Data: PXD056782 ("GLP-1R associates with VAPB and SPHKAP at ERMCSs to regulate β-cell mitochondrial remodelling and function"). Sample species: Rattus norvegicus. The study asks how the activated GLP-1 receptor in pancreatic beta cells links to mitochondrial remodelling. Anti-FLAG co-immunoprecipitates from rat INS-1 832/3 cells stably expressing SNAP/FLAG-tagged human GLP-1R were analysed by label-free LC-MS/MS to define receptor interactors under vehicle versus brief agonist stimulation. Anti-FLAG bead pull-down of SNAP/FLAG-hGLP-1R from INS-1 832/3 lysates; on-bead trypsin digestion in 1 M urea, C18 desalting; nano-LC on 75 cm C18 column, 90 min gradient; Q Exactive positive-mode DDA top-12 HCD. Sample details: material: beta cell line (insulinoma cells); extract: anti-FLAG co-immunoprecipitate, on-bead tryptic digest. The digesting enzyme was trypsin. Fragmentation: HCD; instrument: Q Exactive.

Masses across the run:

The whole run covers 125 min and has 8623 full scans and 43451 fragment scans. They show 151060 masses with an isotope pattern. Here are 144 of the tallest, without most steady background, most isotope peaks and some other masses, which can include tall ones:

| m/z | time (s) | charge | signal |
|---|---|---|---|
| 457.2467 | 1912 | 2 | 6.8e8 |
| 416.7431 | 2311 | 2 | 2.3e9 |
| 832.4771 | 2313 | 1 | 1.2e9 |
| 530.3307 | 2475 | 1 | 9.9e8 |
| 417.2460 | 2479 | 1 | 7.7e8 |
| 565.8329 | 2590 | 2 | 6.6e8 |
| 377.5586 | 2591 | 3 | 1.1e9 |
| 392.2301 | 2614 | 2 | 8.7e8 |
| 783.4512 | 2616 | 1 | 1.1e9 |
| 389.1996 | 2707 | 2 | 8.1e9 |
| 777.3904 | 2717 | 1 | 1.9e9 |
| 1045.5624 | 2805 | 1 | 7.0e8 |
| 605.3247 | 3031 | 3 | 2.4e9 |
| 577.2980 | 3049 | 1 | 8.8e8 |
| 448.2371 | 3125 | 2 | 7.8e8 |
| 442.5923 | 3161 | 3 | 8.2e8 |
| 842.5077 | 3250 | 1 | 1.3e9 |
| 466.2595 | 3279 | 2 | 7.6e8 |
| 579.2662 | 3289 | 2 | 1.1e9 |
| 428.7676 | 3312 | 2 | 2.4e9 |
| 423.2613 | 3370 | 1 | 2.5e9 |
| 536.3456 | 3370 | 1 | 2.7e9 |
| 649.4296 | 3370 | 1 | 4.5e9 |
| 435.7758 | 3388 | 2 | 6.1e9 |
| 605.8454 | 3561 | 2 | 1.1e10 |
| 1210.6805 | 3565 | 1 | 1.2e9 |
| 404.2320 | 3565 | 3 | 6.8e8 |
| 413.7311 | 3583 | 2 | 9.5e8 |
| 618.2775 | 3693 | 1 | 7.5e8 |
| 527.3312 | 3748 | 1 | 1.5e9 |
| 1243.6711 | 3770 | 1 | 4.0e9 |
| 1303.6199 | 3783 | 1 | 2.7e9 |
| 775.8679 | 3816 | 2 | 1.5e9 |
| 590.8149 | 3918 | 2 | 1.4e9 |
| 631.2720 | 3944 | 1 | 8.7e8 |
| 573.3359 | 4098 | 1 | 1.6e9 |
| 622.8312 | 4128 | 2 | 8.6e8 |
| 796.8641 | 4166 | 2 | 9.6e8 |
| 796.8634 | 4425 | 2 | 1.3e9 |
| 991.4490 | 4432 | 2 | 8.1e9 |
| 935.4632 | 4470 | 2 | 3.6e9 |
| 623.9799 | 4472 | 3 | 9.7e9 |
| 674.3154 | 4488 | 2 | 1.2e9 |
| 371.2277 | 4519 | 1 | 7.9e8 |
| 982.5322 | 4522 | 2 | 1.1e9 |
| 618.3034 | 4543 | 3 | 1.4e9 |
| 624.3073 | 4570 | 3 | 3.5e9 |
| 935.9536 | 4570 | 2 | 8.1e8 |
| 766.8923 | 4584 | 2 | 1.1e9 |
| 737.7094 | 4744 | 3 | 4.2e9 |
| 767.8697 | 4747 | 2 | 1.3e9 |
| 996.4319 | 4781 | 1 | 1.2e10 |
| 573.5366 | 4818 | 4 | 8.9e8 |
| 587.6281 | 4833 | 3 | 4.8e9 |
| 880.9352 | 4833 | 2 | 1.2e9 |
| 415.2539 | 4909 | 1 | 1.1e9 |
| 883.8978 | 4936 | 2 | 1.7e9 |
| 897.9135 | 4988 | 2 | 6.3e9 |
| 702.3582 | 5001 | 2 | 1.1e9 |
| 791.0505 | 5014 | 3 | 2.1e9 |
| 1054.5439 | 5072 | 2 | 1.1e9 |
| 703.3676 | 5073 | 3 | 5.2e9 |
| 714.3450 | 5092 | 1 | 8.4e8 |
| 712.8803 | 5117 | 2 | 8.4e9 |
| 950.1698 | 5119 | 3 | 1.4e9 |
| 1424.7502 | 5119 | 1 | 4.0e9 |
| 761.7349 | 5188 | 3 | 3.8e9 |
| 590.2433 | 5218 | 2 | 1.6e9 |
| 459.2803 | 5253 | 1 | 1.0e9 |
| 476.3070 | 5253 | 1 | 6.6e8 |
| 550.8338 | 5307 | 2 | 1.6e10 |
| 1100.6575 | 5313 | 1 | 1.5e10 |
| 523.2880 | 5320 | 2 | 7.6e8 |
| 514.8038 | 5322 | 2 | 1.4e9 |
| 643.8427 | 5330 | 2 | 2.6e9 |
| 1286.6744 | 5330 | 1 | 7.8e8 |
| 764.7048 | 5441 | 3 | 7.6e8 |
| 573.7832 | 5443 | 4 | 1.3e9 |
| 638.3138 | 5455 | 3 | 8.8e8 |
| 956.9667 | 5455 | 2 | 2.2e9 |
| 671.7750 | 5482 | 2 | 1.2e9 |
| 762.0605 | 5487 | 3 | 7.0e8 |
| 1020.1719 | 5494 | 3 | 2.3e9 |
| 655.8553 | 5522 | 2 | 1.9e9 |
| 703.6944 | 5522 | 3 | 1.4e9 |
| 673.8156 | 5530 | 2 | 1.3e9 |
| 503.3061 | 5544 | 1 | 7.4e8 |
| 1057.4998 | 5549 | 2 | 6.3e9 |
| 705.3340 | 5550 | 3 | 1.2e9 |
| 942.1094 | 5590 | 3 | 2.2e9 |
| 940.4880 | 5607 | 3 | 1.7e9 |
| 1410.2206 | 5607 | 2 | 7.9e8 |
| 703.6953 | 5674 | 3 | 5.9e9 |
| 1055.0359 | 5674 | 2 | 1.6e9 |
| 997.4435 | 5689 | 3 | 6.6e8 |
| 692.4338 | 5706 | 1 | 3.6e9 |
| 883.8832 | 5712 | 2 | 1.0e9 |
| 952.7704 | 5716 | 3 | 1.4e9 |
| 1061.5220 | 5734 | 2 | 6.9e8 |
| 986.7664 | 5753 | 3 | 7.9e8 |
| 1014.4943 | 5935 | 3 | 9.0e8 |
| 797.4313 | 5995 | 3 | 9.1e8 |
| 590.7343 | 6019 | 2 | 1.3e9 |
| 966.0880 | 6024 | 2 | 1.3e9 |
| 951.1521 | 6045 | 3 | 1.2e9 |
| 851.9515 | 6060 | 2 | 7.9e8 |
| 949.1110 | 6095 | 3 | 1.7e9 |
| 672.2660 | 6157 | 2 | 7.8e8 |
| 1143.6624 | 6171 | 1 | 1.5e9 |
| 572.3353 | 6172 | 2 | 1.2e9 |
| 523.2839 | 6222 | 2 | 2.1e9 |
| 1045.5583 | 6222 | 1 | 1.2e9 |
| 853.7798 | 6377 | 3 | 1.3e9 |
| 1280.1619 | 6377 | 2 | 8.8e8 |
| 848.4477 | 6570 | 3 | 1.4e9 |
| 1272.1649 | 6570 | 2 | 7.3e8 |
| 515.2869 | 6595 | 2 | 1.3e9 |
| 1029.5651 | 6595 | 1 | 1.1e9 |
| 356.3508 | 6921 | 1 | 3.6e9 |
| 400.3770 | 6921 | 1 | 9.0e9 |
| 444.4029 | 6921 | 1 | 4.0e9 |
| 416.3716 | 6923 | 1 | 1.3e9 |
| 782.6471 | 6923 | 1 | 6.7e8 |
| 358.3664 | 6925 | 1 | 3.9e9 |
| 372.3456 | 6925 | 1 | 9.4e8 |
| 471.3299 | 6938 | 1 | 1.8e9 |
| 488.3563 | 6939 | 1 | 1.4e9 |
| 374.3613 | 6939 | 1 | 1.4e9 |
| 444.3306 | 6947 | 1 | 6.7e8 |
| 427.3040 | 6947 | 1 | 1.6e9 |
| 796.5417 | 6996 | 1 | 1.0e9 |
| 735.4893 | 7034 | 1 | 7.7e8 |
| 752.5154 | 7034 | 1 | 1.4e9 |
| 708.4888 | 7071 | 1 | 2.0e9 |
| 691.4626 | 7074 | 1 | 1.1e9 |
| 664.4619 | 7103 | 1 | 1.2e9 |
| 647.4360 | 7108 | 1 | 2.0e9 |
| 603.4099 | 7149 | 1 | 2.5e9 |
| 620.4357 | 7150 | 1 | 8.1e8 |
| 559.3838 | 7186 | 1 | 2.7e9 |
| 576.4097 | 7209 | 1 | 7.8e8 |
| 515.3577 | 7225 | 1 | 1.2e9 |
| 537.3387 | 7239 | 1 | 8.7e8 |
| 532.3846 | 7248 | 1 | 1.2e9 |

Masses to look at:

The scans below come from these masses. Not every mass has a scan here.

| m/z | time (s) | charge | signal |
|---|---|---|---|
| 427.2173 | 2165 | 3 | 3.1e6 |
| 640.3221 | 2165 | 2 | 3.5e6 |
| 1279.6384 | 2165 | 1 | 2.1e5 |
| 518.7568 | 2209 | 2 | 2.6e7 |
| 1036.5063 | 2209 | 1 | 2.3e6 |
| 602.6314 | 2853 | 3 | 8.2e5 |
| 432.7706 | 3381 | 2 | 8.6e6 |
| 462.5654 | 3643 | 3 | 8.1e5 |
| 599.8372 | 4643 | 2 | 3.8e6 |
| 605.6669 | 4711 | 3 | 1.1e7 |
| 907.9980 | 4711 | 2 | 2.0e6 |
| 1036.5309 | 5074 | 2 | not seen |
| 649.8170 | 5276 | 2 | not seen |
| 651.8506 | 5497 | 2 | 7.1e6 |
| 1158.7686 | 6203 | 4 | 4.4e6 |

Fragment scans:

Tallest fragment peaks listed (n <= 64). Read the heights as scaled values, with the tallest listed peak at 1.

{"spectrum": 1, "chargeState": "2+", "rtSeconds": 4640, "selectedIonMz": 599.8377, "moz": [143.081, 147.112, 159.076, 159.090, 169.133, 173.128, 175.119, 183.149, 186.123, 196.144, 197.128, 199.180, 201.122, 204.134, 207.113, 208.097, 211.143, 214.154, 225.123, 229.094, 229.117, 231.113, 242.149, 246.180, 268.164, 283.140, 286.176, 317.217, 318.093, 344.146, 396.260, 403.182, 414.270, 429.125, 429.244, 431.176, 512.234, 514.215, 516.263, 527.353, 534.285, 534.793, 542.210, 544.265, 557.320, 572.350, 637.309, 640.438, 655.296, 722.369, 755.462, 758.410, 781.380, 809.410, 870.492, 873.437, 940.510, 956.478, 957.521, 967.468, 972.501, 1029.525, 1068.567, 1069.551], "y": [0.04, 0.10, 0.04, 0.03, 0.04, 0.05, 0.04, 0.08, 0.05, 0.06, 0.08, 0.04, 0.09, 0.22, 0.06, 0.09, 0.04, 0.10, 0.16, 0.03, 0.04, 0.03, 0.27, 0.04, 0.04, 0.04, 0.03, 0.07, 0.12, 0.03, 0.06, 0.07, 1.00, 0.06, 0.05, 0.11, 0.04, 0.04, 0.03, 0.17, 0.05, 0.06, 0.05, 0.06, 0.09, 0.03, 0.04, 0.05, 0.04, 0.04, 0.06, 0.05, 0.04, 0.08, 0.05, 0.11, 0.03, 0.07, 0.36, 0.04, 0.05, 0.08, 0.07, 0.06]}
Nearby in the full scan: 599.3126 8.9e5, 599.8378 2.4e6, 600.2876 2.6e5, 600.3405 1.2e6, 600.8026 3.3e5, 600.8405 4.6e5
Peptide call: LQSDDILPLGK
Assignment confidence: high
Peak identities: y1 at 147.112 | internal-LP-28 at 183.149 | y2-18 at 186.123 | internal-DI-28 at 201.122 | y2 at 204.134 | internal-LP at 211.143 | a2 at 214.154 | b2-17 at 225.123 | internal-DI at 229.117 | b2 at 242.149 | internal-PLG at 268.164 | y3 at 317.217 | internal-SDD at 318.093 | internal-DDI at 344.146 | y4-18 at 396.260 | y4 at 414.270 | internal-SDDI at 431.176 | y5 at 527.353 | y10-18^2+ at 534.285 | b5-17 at 542.210 | y6 at 640.438 | b6-17 at 655.296 | y7 at 755.462 | y8 at 870.492 | y9 at 957.521

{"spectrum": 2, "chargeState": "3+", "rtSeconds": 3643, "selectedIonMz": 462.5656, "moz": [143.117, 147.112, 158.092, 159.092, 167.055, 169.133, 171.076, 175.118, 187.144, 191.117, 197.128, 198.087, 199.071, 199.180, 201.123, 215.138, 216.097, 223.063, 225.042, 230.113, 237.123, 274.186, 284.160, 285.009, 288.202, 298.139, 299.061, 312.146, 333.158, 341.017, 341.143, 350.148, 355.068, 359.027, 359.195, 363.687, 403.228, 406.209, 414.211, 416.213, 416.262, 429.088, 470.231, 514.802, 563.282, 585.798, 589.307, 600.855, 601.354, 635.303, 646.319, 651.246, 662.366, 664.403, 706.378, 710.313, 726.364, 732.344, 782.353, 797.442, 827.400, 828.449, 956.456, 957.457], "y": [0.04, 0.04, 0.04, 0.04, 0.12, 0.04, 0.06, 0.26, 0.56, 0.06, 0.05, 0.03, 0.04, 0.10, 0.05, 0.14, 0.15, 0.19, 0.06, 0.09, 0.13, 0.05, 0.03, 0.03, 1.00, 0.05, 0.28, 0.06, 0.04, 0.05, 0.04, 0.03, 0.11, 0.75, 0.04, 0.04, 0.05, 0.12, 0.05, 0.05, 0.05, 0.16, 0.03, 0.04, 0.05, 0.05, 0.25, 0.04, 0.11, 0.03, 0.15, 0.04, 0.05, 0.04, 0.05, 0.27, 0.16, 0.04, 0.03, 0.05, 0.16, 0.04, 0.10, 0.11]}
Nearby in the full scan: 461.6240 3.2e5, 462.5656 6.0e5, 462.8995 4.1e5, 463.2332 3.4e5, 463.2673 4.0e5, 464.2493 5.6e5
Peptide call: TNTLETHWDIR
Assignment confidence: high
Peak identities: y1-17 at 158.092 | immonium W at 159.092 | y1 at 175.118 | b2-18 at 198.087 | b2-17 at 199.071 | b2 at 216.097 | y2 at 288.202 | y5^2+ at 363.687 | y3 at 403.228 | y6^2+ at 414.211 | y9^2+ at 585.798 | y4 at 589.307 | y5 at 726.364 | y7 at 956.456 | y7 iso1 at 957.457

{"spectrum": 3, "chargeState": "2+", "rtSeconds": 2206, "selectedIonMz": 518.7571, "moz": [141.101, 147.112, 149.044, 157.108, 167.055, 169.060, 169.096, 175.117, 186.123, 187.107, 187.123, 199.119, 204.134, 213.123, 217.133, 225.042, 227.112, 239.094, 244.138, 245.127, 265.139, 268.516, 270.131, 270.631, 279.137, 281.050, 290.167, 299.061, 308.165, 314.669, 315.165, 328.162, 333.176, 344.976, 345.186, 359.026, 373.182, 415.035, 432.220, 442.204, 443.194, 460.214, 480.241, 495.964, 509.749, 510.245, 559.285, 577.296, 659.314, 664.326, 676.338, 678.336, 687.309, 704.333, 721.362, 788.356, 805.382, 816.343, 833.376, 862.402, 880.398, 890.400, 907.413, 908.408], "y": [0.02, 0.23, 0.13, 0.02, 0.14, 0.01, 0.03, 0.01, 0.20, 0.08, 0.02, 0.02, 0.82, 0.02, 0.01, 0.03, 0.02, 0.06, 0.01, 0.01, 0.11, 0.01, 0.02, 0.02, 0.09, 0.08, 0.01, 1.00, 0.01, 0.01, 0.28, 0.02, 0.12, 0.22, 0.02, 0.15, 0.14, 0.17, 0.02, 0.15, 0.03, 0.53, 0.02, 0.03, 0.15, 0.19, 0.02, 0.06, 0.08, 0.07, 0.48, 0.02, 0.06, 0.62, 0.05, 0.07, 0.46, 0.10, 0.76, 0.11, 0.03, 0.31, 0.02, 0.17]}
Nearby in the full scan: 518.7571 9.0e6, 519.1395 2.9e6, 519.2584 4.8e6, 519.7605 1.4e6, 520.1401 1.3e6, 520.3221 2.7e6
Peptide call: RSESPFEGK
Assignment confidence: high
Peak identities: y1 at 147.112 | y2-18 at 186.123 | y2-17 at 187.107 | y2 at 204.134 | internal-PF-28 at 217.133 | b2-17 at 227.112 | b2 at 244.138 | internal-PF at 245.127 | b5-18^2+ at 270.131 | b5^2+ at 279.137 | y3-18 at 315.165 | y3 at 333.176 | a3 at 345.186 | b3 at 373.182 | a4 at 432.220 | b4-18 at 442.204 | b4 at 460.214 | y4 at 480.241 | precursor-18^2+ at 509.749 | precursor-17^2+ at 510.245 | y5-18 at 559.285 | y5 at 577.296 | y6 at 664.326 | a6 at 676.338 | b6-17 at 687.309 | b6 at 704.333 | a7 at 805.382 | b7-17 at 816.343 | b7 at 833.376 | a8 at 862.402 | y8 at 880.398 | b8 at 890.400

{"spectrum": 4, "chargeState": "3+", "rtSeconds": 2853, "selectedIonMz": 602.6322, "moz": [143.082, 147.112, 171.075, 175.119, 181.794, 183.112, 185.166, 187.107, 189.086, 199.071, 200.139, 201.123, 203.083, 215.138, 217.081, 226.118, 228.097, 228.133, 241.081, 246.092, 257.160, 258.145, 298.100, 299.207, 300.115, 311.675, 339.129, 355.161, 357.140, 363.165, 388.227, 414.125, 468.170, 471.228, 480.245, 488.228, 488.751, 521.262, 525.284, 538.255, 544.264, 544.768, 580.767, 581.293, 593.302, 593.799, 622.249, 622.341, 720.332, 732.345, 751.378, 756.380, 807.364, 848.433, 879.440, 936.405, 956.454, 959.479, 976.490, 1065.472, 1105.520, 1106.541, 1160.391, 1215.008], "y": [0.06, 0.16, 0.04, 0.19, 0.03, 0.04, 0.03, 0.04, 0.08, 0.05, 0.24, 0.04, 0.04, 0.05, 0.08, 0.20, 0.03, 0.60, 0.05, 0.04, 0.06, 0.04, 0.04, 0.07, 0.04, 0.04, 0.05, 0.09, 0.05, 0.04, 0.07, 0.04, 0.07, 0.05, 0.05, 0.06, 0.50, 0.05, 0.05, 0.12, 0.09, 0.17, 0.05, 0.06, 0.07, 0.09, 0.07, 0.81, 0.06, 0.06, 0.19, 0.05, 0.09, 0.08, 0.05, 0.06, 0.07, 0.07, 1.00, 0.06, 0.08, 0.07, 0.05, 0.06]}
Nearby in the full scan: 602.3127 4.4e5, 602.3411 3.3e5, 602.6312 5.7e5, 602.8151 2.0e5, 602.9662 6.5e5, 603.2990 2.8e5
Peptide call: GGLVGTSEEPQEPHGGVR
Assignment confidence: high
Peak identities: internal-TS-18 at 171.075 | y1 at 175.119 | internal-TS at 189.086 | internal-SE-18 at 199.071 | a3 at 200.139 | internal-SE at 217.081 | internal-PQ at 226.118 | b3 at 228.133 | y2-17 at 257.160 | internal-VGT at 258.145 | y6^2+ at 311.675 | internal-EPQ at 355.161 | y4 at 388.227 | y9-17^2+ at 480.245 | y9^2+ at 488.751 | y5 at 525.284 | y10-18^2+ at 544.264 | y10-17^2+ at 544.768 | y6 at 622.341 | y7 at 751.378 | y8 at 879.440 | y9-17 at 959.479 | y9 at 976.490 | y10 at 1105.520

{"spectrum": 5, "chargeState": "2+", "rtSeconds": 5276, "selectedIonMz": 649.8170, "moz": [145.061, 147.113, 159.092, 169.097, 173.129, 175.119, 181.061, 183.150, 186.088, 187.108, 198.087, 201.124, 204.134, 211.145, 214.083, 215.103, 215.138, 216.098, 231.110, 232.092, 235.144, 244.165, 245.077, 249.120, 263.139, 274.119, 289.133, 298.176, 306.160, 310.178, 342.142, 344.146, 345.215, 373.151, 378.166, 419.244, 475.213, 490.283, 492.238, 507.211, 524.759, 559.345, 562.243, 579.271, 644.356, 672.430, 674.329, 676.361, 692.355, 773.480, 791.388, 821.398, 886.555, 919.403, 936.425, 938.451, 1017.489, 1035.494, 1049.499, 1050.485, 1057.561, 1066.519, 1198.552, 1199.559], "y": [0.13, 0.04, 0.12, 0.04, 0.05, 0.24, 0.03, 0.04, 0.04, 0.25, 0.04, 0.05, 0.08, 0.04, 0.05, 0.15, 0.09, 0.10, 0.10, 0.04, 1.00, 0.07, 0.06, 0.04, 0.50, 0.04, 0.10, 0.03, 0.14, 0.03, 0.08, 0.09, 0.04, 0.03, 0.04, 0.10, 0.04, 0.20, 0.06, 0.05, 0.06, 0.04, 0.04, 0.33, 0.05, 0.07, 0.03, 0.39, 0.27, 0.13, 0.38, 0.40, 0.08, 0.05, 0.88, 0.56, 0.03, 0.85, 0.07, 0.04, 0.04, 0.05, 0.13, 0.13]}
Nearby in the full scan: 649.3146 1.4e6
Peptide call: VYVDEISWMR selected as M+1
Assignment confidence: high
Peak identities: immonium W at 159.092 | internal-IS-28 at 173.129 | y1 at 175.119 | internal-VD-28 at 187.108 | internal-IS at 201.124 | internal-VD at 215.103 | a2 at 235.144 | internal-DE at 245.077 | b2 at 263.139 | internal-SW at 274.119 | y2-17 at 289.133 | y2 at 306.160 | internal-VDE at 344.146 | internal-YVD at 378.166 | y3-17 at 475.213 | y3 at 492.238 | internal-YVDE at 507.211 | y4-17 at 562.243 | y4 at 579.271 | y5 at 692.355 | y6 at 821.398 | y7-17 at 919.403 | y7 at 936.425 | y8-18 at 1017.489 | y8 at 1035.494 | y9 at 1198.552 | y9 iso1 at 1199.559

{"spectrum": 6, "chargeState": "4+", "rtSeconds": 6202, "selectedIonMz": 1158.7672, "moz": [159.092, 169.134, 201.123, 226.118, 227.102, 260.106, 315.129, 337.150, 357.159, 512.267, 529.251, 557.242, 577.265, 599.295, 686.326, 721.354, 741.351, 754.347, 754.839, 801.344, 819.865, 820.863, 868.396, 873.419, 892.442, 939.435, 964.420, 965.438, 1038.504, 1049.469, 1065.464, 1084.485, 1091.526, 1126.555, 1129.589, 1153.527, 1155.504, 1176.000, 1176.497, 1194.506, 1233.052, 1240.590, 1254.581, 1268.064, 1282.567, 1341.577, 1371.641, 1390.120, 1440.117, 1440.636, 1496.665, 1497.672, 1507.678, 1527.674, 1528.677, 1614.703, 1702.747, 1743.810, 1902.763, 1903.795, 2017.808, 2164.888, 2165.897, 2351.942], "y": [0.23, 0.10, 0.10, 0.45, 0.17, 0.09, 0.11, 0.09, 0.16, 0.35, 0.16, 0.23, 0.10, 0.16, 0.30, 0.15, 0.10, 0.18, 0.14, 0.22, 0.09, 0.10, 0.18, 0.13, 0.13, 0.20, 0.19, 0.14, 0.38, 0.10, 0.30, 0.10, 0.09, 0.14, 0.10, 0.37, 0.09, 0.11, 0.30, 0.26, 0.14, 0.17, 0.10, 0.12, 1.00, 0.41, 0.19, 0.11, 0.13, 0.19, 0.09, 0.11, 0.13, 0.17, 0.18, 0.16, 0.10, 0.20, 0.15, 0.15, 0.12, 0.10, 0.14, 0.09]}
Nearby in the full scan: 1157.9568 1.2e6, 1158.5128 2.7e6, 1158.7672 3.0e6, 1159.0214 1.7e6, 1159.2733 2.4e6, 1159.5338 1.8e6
Peptide call: YQQHPVDAVDEPQMLTNEALSVFDSNSSWFETYDSSPMHK selected as M+2
Assignment confidence: fairly high
Alternatives: YQQHPVDAVDEPQMLTN[+0.9840]EALSVFDSNSSWFETYDSSPMHK selected as M+1 (very low)
The extra dalton could be deamidation or an isotope peak.
Peak identities (best match): immonium W at 159.092 | internal-LS at 201.123 | internal-PQ at 226.118 | internal-EP at 227.102 | internal-QM at 260.106 | internal-NEA at 315.129 | internal-PQM at 357.159 | y4 at 512.267 | a4 at 529.251 | b4 at 557.242 | b10^2+ at 577.265 | y5 at 599.295 | y6 at 686.326 | b13^2+ at 754.347 | y7 at 801.344 | b14^2+ at 819.865 | b7 at 868.396 | b8 at 939.435 | y8 at 964.420 | b9 at 1038.504 | y9 at 1065.464 | y28^3+ at 1084.485 | b10 at 1153.527 | y20^2+ at 1176.000 | y10-18 at 1176.497 | y10 at 1194.506 | a11 at 1254.581 | y22^2+ at 1268.064 | b11 at 1282.567 | y11 at 1341.577 | y25^2+ at 1440.117 | y26^2+ at 1496.665 | b13 at 1507.678 | y12 at 1527.674 | y12 iso1 at 1528.677 | y13 at 1614.703 | y16 at 1902.763 | y17 at 2017.808 | y18 at 2164.888 | y18 iso1 at 2165.897

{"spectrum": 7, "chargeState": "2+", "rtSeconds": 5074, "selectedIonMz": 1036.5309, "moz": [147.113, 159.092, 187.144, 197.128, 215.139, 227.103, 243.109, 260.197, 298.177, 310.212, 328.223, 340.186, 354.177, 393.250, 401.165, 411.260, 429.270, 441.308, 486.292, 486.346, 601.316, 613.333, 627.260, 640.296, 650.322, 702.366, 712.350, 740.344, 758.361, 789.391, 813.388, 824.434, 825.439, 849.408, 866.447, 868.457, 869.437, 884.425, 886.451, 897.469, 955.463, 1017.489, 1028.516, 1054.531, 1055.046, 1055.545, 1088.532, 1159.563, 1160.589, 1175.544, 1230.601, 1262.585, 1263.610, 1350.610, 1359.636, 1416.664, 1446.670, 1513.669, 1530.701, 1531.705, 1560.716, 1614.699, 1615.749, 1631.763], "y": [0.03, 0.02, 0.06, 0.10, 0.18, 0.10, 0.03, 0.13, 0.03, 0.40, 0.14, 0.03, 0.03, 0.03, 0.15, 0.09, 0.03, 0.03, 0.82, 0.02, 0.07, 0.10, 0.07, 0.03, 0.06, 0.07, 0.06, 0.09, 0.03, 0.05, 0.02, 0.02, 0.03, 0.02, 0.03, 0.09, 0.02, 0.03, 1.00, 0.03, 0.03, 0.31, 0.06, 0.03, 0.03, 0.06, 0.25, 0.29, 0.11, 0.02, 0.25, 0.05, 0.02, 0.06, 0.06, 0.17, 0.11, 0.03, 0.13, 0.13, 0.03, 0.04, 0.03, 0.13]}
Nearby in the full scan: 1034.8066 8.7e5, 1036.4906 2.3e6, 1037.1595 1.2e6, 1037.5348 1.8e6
Peptide call: LTILTNGEAAAMPSTDPELK
Assignment confidence: high
Peak identities: y1 at 147.113 | a2 at 187.144 | b2-18 at 197.128 | b2 at 215.139 | internal-PE at 227.103 | y2 at 260.197 | b3-18 at 310.212 | b3 at 328.223 | internal-PEL at 340.186 | internal-PSTD at 401.165 | internal-TILT at 429.270 | b4 at 441.308 | y4 at 486.292 | y5 at 601.316 | internal-PSTDPE at 627.260 | y6 at 702.366 | y7 at 789.391 | b8-17 at 825.439 | y8 at 886.451 | y9 at 1017.489 | y10 at 1088.532 | y11 at 1159.563 | y12 at 1230.601 | y13 at 1359.636 | y14 at 1416.664 | y15-17 at 1513.669 | y15 at 1530.701 | y15 iso1 at 1531.705 | y16 at 1631.763

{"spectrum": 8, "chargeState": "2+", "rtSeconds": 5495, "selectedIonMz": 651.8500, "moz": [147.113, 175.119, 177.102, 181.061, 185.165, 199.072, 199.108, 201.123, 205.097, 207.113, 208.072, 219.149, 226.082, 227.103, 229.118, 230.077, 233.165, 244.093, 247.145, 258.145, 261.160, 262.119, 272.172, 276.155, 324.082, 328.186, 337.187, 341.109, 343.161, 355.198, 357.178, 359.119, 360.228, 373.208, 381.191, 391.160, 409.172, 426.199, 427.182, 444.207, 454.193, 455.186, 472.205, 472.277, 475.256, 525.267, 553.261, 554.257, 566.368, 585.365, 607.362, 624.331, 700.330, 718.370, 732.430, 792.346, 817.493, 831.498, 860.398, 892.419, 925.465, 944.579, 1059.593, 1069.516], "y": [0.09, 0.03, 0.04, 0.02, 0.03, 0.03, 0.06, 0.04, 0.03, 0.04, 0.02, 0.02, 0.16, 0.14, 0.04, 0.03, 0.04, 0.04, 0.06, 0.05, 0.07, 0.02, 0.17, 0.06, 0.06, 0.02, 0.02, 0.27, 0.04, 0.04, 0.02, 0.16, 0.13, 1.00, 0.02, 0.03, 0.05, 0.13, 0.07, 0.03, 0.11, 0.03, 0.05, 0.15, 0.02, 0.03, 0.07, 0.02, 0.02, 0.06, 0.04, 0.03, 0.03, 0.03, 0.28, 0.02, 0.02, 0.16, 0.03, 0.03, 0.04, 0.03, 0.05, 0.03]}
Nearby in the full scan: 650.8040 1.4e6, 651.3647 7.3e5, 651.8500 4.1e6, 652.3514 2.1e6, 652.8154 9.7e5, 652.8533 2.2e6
Peptide call: ENDLVFLVPEK
Assignment confidence: high
Peak identities: y1 at 147.113 | internal-PE-28 at 199.108 | internal-DL-28 at 201.123 | internal-VF-28 at 219.149 | b2-18 at 226.082 | internal-PE at 227.103 | internal-DL at 229.118 | internal-ND at 230.077 | internal-FL-28 at 233.165 | b2 at 244.093 | internal-VF at 247.145 | y2-18 at 258.145 | internal-FL at 261.160 | y2 at 276.155 | internal-DLV at 328.186 | b3-18 at 341.109 | internal-NDL at 343.161 | y3-18 at 355.198 | b3 at 359.119 | internal-LVF at 360.228 | y3 at 373.208 | a4 at 444.207 | b4-18 at 454.193 | b4 at 472.205 | y4 at 472.277 | internal-DLVF at 475.256 | b5-18 at 553.261 | y5 at 585.365 | b6-18 at 700.330 | y6 at 732.430 | y7 at 831.498 | y8 at 944.579

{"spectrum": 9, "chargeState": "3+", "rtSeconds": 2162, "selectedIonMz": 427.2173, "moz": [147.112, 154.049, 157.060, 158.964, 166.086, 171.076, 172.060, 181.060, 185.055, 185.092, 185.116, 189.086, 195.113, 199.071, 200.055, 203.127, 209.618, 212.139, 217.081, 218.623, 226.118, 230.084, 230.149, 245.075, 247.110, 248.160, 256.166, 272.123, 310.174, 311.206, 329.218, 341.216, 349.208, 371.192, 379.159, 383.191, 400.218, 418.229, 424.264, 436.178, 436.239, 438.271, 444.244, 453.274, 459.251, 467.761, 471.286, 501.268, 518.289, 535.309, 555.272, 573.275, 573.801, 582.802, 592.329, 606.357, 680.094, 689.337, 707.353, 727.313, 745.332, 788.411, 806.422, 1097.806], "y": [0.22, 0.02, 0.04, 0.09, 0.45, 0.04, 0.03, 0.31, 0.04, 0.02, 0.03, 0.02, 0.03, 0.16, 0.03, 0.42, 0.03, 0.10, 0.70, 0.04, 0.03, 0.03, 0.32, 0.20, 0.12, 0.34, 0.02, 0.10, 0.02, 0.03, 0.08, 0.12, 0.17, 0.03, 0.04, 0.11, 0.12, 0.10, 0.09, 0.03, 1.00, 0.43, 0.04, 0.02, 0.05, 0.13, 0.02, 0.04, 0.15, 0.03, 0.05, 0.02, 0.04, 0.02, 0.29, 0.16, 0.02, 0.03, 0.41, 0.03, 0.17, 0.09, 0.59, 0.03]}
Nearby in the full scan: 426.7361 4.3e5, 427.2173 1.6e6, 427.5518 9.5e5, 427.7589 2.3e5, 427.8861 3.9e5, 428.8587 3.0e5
Peptide call: DETKVDGVSTTK
Assignment confidence: high
Peak identities: y1 at 147.112 | internal-ST-18 at 171.076 | internal-ST at 189.086 | y4-18^2+ at 209.618 | a2 at 217.081 | y4^2+ at 218.623 | y2-18 at 230.149 | b2 at 245.075 | y2 at 248.160 | internal-VDG at 272.123 | internal-TKV-18 at 311.206 | internal-TKV at 329.218 | y3 at 349.208 | internal-VDGV at 371.192 | internal-KVDG at 400.218 | y4-18 at 418.229 | y4 at 436.239 | internal-TKVD at 444.244 | y9-17^2+ at 459.251 | y9^2+ at 467.761 | y10^2+ at 518.289 | y5 at 535.309 | b5-18 at 555.272 | y11-18^2+ at 573.801 | y11^2+ at 582.802 | y6 at 592.329 | y7-18 at 689.337 | y7 at 707.353 | b7 at 745.332 | y8-18 at 788.411 | y8 at 806.422

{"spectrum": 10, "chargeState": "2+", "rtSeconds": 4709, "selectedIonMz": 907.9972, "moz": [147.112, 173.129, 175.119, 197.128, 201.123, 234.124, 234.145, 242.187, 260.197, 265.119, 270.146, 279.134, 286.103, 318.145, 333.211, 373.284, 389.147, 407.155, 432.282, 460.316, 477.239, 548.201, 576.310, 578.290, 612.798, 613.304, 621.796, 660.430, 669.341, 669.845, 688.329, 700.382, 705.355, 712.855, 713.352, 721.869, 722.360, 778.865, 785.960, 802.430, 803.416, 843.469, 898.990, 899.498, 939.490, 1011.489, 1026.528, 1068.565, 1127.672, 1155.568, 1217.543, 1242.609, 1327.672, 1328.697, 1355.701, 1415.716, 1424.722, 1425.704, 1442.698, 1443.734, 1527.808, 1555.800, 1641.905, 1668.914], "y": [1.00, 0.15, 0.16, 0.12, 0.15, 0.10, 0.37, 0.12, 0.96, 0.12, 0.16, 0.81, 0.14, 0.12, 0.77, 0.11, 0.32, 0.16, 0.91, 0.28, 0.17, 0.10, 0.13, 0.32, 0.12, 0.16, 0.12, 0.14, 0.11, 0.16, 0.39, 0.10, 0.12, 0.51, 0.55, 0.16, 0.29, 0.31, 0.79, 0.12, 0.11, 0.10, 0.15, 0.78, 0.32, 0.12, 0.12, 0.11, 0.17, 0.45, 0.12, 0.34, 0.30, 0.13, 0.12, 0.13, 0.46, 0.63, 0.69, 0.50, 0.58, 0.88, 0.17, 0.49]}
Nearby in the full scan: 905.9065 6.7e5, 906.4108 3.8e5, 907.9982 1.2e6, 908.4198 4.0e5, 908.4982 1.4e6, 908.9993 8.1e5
Peptide call: EDSLSRPQLESLSIIK
Assignment confidence: high
Peak identities: y1 at 147.112 | internal-SL-28 at 173.129 | internal-SL at 201.123 | y2-18 at 242.187 | y2 at 260.197 | y3 at 373.284 | y4 at 460.316 | b10^2+ at 578.290 | b11-18^2+ at 612.798 | b11-18^2+ iso1 at 613.304 | b11^2+ at 621.796 | y6 at 660.430 | b12-18^2+ at 669.341 | b12-18^2+ iso1 at 669.845 | b6 at 688.329 | b13-18^2+ at 712.855 | b13-17^2+ at 713.352 | b13^2+ at 721.869 | y14^2+ at 785.960 | y15^2+ at 843.469 | precursor-18^2+ at 898.990 | precursor-17^2+ at 899.498 | b9 at 1026.528 | y10 at 1127.672 | b10 at 1155.568 | b11 at 1242.609 | b12 at 1355.701 | b13-18 at 1424.722 | b13-17 at 1425.704 | b13 at 1442.698 | a14 at 1527.808 | b14 at 1555.800 | y15-17 at 1668.914

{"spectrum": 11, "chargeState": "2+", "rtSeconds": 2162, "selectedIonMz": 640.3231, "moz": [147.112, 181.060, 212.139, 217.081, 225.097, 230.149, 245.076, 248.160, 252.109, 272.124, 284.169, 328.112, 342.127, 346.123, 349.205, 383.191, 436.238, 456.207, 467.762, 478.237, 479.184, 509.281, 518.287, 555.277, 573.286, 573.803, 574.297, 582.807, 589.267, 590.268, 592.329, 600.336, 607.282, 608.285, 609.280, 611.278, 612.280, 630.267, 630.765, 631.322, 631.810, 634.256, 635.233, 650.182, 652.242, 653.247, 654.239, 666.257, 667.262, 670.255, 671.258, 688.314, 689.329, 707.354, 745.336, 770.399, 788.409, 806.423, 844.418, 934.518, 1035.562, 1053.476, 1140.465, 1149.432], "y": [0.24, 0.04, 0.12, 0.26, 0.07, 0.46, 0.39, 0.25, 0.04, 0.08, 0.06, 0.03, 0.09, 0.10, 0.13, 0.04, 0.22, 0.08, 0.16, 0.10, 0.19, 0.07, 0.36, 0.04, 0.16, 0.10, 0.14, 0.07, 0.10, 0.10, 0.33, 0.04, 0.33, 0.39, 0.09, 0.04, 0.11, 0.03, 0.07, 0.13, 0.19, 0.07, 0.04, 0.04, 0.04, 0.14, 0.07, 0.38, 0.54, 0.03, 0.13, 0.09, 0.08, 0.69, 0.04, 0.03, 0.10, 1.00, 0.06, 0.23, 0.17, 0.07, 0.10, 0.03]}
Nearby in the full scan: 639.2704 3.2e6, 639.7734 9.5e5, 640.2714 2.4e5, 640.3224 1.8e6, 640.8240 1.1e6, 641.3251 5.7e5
The same neutral mass as scan 9, at another charge and at about the same time. Shared peaks include scan 9's y3, y4, y6, y7, y8, y9^2+, y10^2+ and y11^2+.
Peptide call: DETKVDGVSTTK
Assignment confidence: high
Peak identities: y1 at 147.112 | a2 at 217.081 | y2-18 at 230.149 | b2 at 245.076 | y2 at 248.160 | internal-VDG at 272.124 | b3-18 at 328.112 | b3 at 346.123 | y3 at 349.205 | y4 at 436.238 | b4-18 at 456.207 | y9^2+ at 467.762 | y10-18^2+ at 509.281 | y10^2+ at 518.287 | b5-18 at 555.277 | b5 at 573.286 | y11-18^2+ at 573.803 | y11-17^2+ at 574.297 | y11^2+ at 582.807 | y6 at 592.329 | precursor-17^2+ at 631.810 | b6 at 688.314 | y7 at 707.354 | b7 at 745.336 | y8-18 at 788.409 | y8 at 806.423 | y9 at 934.518 | y10 at 1035.562

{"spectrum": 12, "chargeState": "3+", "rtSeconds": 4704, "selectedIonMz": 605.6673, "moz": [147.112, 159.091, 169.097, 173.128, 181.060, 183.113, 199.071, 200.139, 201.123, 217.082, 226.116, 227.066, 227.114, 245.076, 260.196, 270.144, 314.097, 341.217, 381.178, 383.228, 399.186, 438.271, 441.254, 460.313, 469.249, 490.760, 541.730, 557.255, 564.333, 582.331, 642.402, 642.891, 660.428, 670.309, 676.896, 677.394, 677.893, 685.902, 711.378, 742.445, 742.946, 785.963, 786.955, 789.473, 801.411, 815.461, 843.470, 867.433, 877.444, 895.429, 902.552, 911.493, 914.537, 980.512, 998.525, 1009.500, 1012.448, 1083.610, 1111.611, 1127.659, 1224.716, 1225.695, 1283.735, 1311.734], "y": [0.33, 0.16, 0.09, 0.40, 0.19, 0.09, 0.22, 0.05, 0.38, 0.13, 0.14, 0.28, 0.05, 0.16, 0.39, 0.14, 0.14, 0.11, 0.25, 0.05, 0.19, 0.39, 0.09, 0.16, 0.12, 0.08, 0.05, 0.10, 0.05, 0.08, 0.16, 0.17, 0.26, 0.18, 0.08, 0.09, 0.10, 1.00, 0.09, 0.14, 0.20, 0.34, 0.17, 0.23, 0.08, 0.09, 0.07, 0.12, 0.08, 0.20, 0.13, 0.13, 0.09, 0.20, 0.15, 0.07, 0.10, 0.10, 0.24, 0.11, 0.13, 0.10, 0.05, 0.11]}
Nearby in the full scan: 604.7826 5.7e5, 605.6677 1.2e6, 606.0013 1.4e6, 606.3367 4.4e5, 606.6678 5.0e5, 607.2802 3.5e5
The same neutral mass as scan 10, at another charge and at about the same time. The peaks in common include scan 10's y1, y2, y4, y6, y10, y14^2+ and y15^2+.
Peptide call: EDSLSRPQLESLSIIK
Assignment confidence: high
Peak identities: y1 at 147.112 | internal-SL-28 at 173.128 | internal-SL-18 at 183.113 | internal-SL at 201.123 | a2 at 217.082 | internal-PQ at 226.116 | b2-18 at 227.066 | b2 at 245.076 | y2 at 260.196 | b3-18 at 314.097 | y4 at 460.313 | internal-SRPQ at 469.249 | y10^2+ at 564.333 | y6 at 660.428 | b6-18 at 670.309 | y12-18^2+ at 676.896 | y12-17^2+ at 677.394 | y12-17^2+ iso1 at 677.893 | y12^2+ at 685.902 | y13^2+ at 742.445 | y13^2+ iso1 at 742.946 | y14^2+ at 785.963 | y7 at 789.473 | y15^2+ at 843.470 | b8-18 at 895.429 | y8 at 902.552 | b9-17 at 1009.500 | y10 at 1127.659

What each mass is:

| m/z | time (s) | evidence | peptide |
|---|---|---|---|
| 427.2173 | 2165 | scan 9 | DETKVDGVSTTK |
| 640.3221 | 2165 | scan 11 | DETKVDGVSTTK |
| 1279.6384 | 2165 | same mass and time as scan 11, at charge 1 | DETKVDGVSTTK |
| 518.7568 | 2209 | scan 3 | RSESPFEGK |
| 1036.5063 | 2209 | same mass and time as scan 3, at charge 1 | RSESPFEGK |
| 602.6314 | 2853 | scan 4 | GGLVGTSEEPQEPHGGVR |
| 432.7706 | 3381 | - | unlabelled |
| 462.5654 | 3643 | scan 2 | TNTLETHWDIR |
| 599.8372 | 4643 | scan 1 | LQSDDILPLGK |
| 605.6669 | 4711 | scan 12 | EDSLSRPQLESLSIIK |
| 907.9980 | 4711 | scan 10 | EDSLSRPQLESLSIIK |
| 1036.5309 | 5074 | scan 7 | LTILTNGEAAAMPSTDPELK |
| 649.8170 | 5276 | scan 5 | VYVDEISWMR selected as M+1 |
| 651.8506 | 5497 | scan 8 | ENDLVFLVPEK |
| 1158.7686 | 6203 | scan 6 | YQQHPVDAVDEPQMLTNEALSVFDSNSSWFETYDSSPMHK selected as M+2 |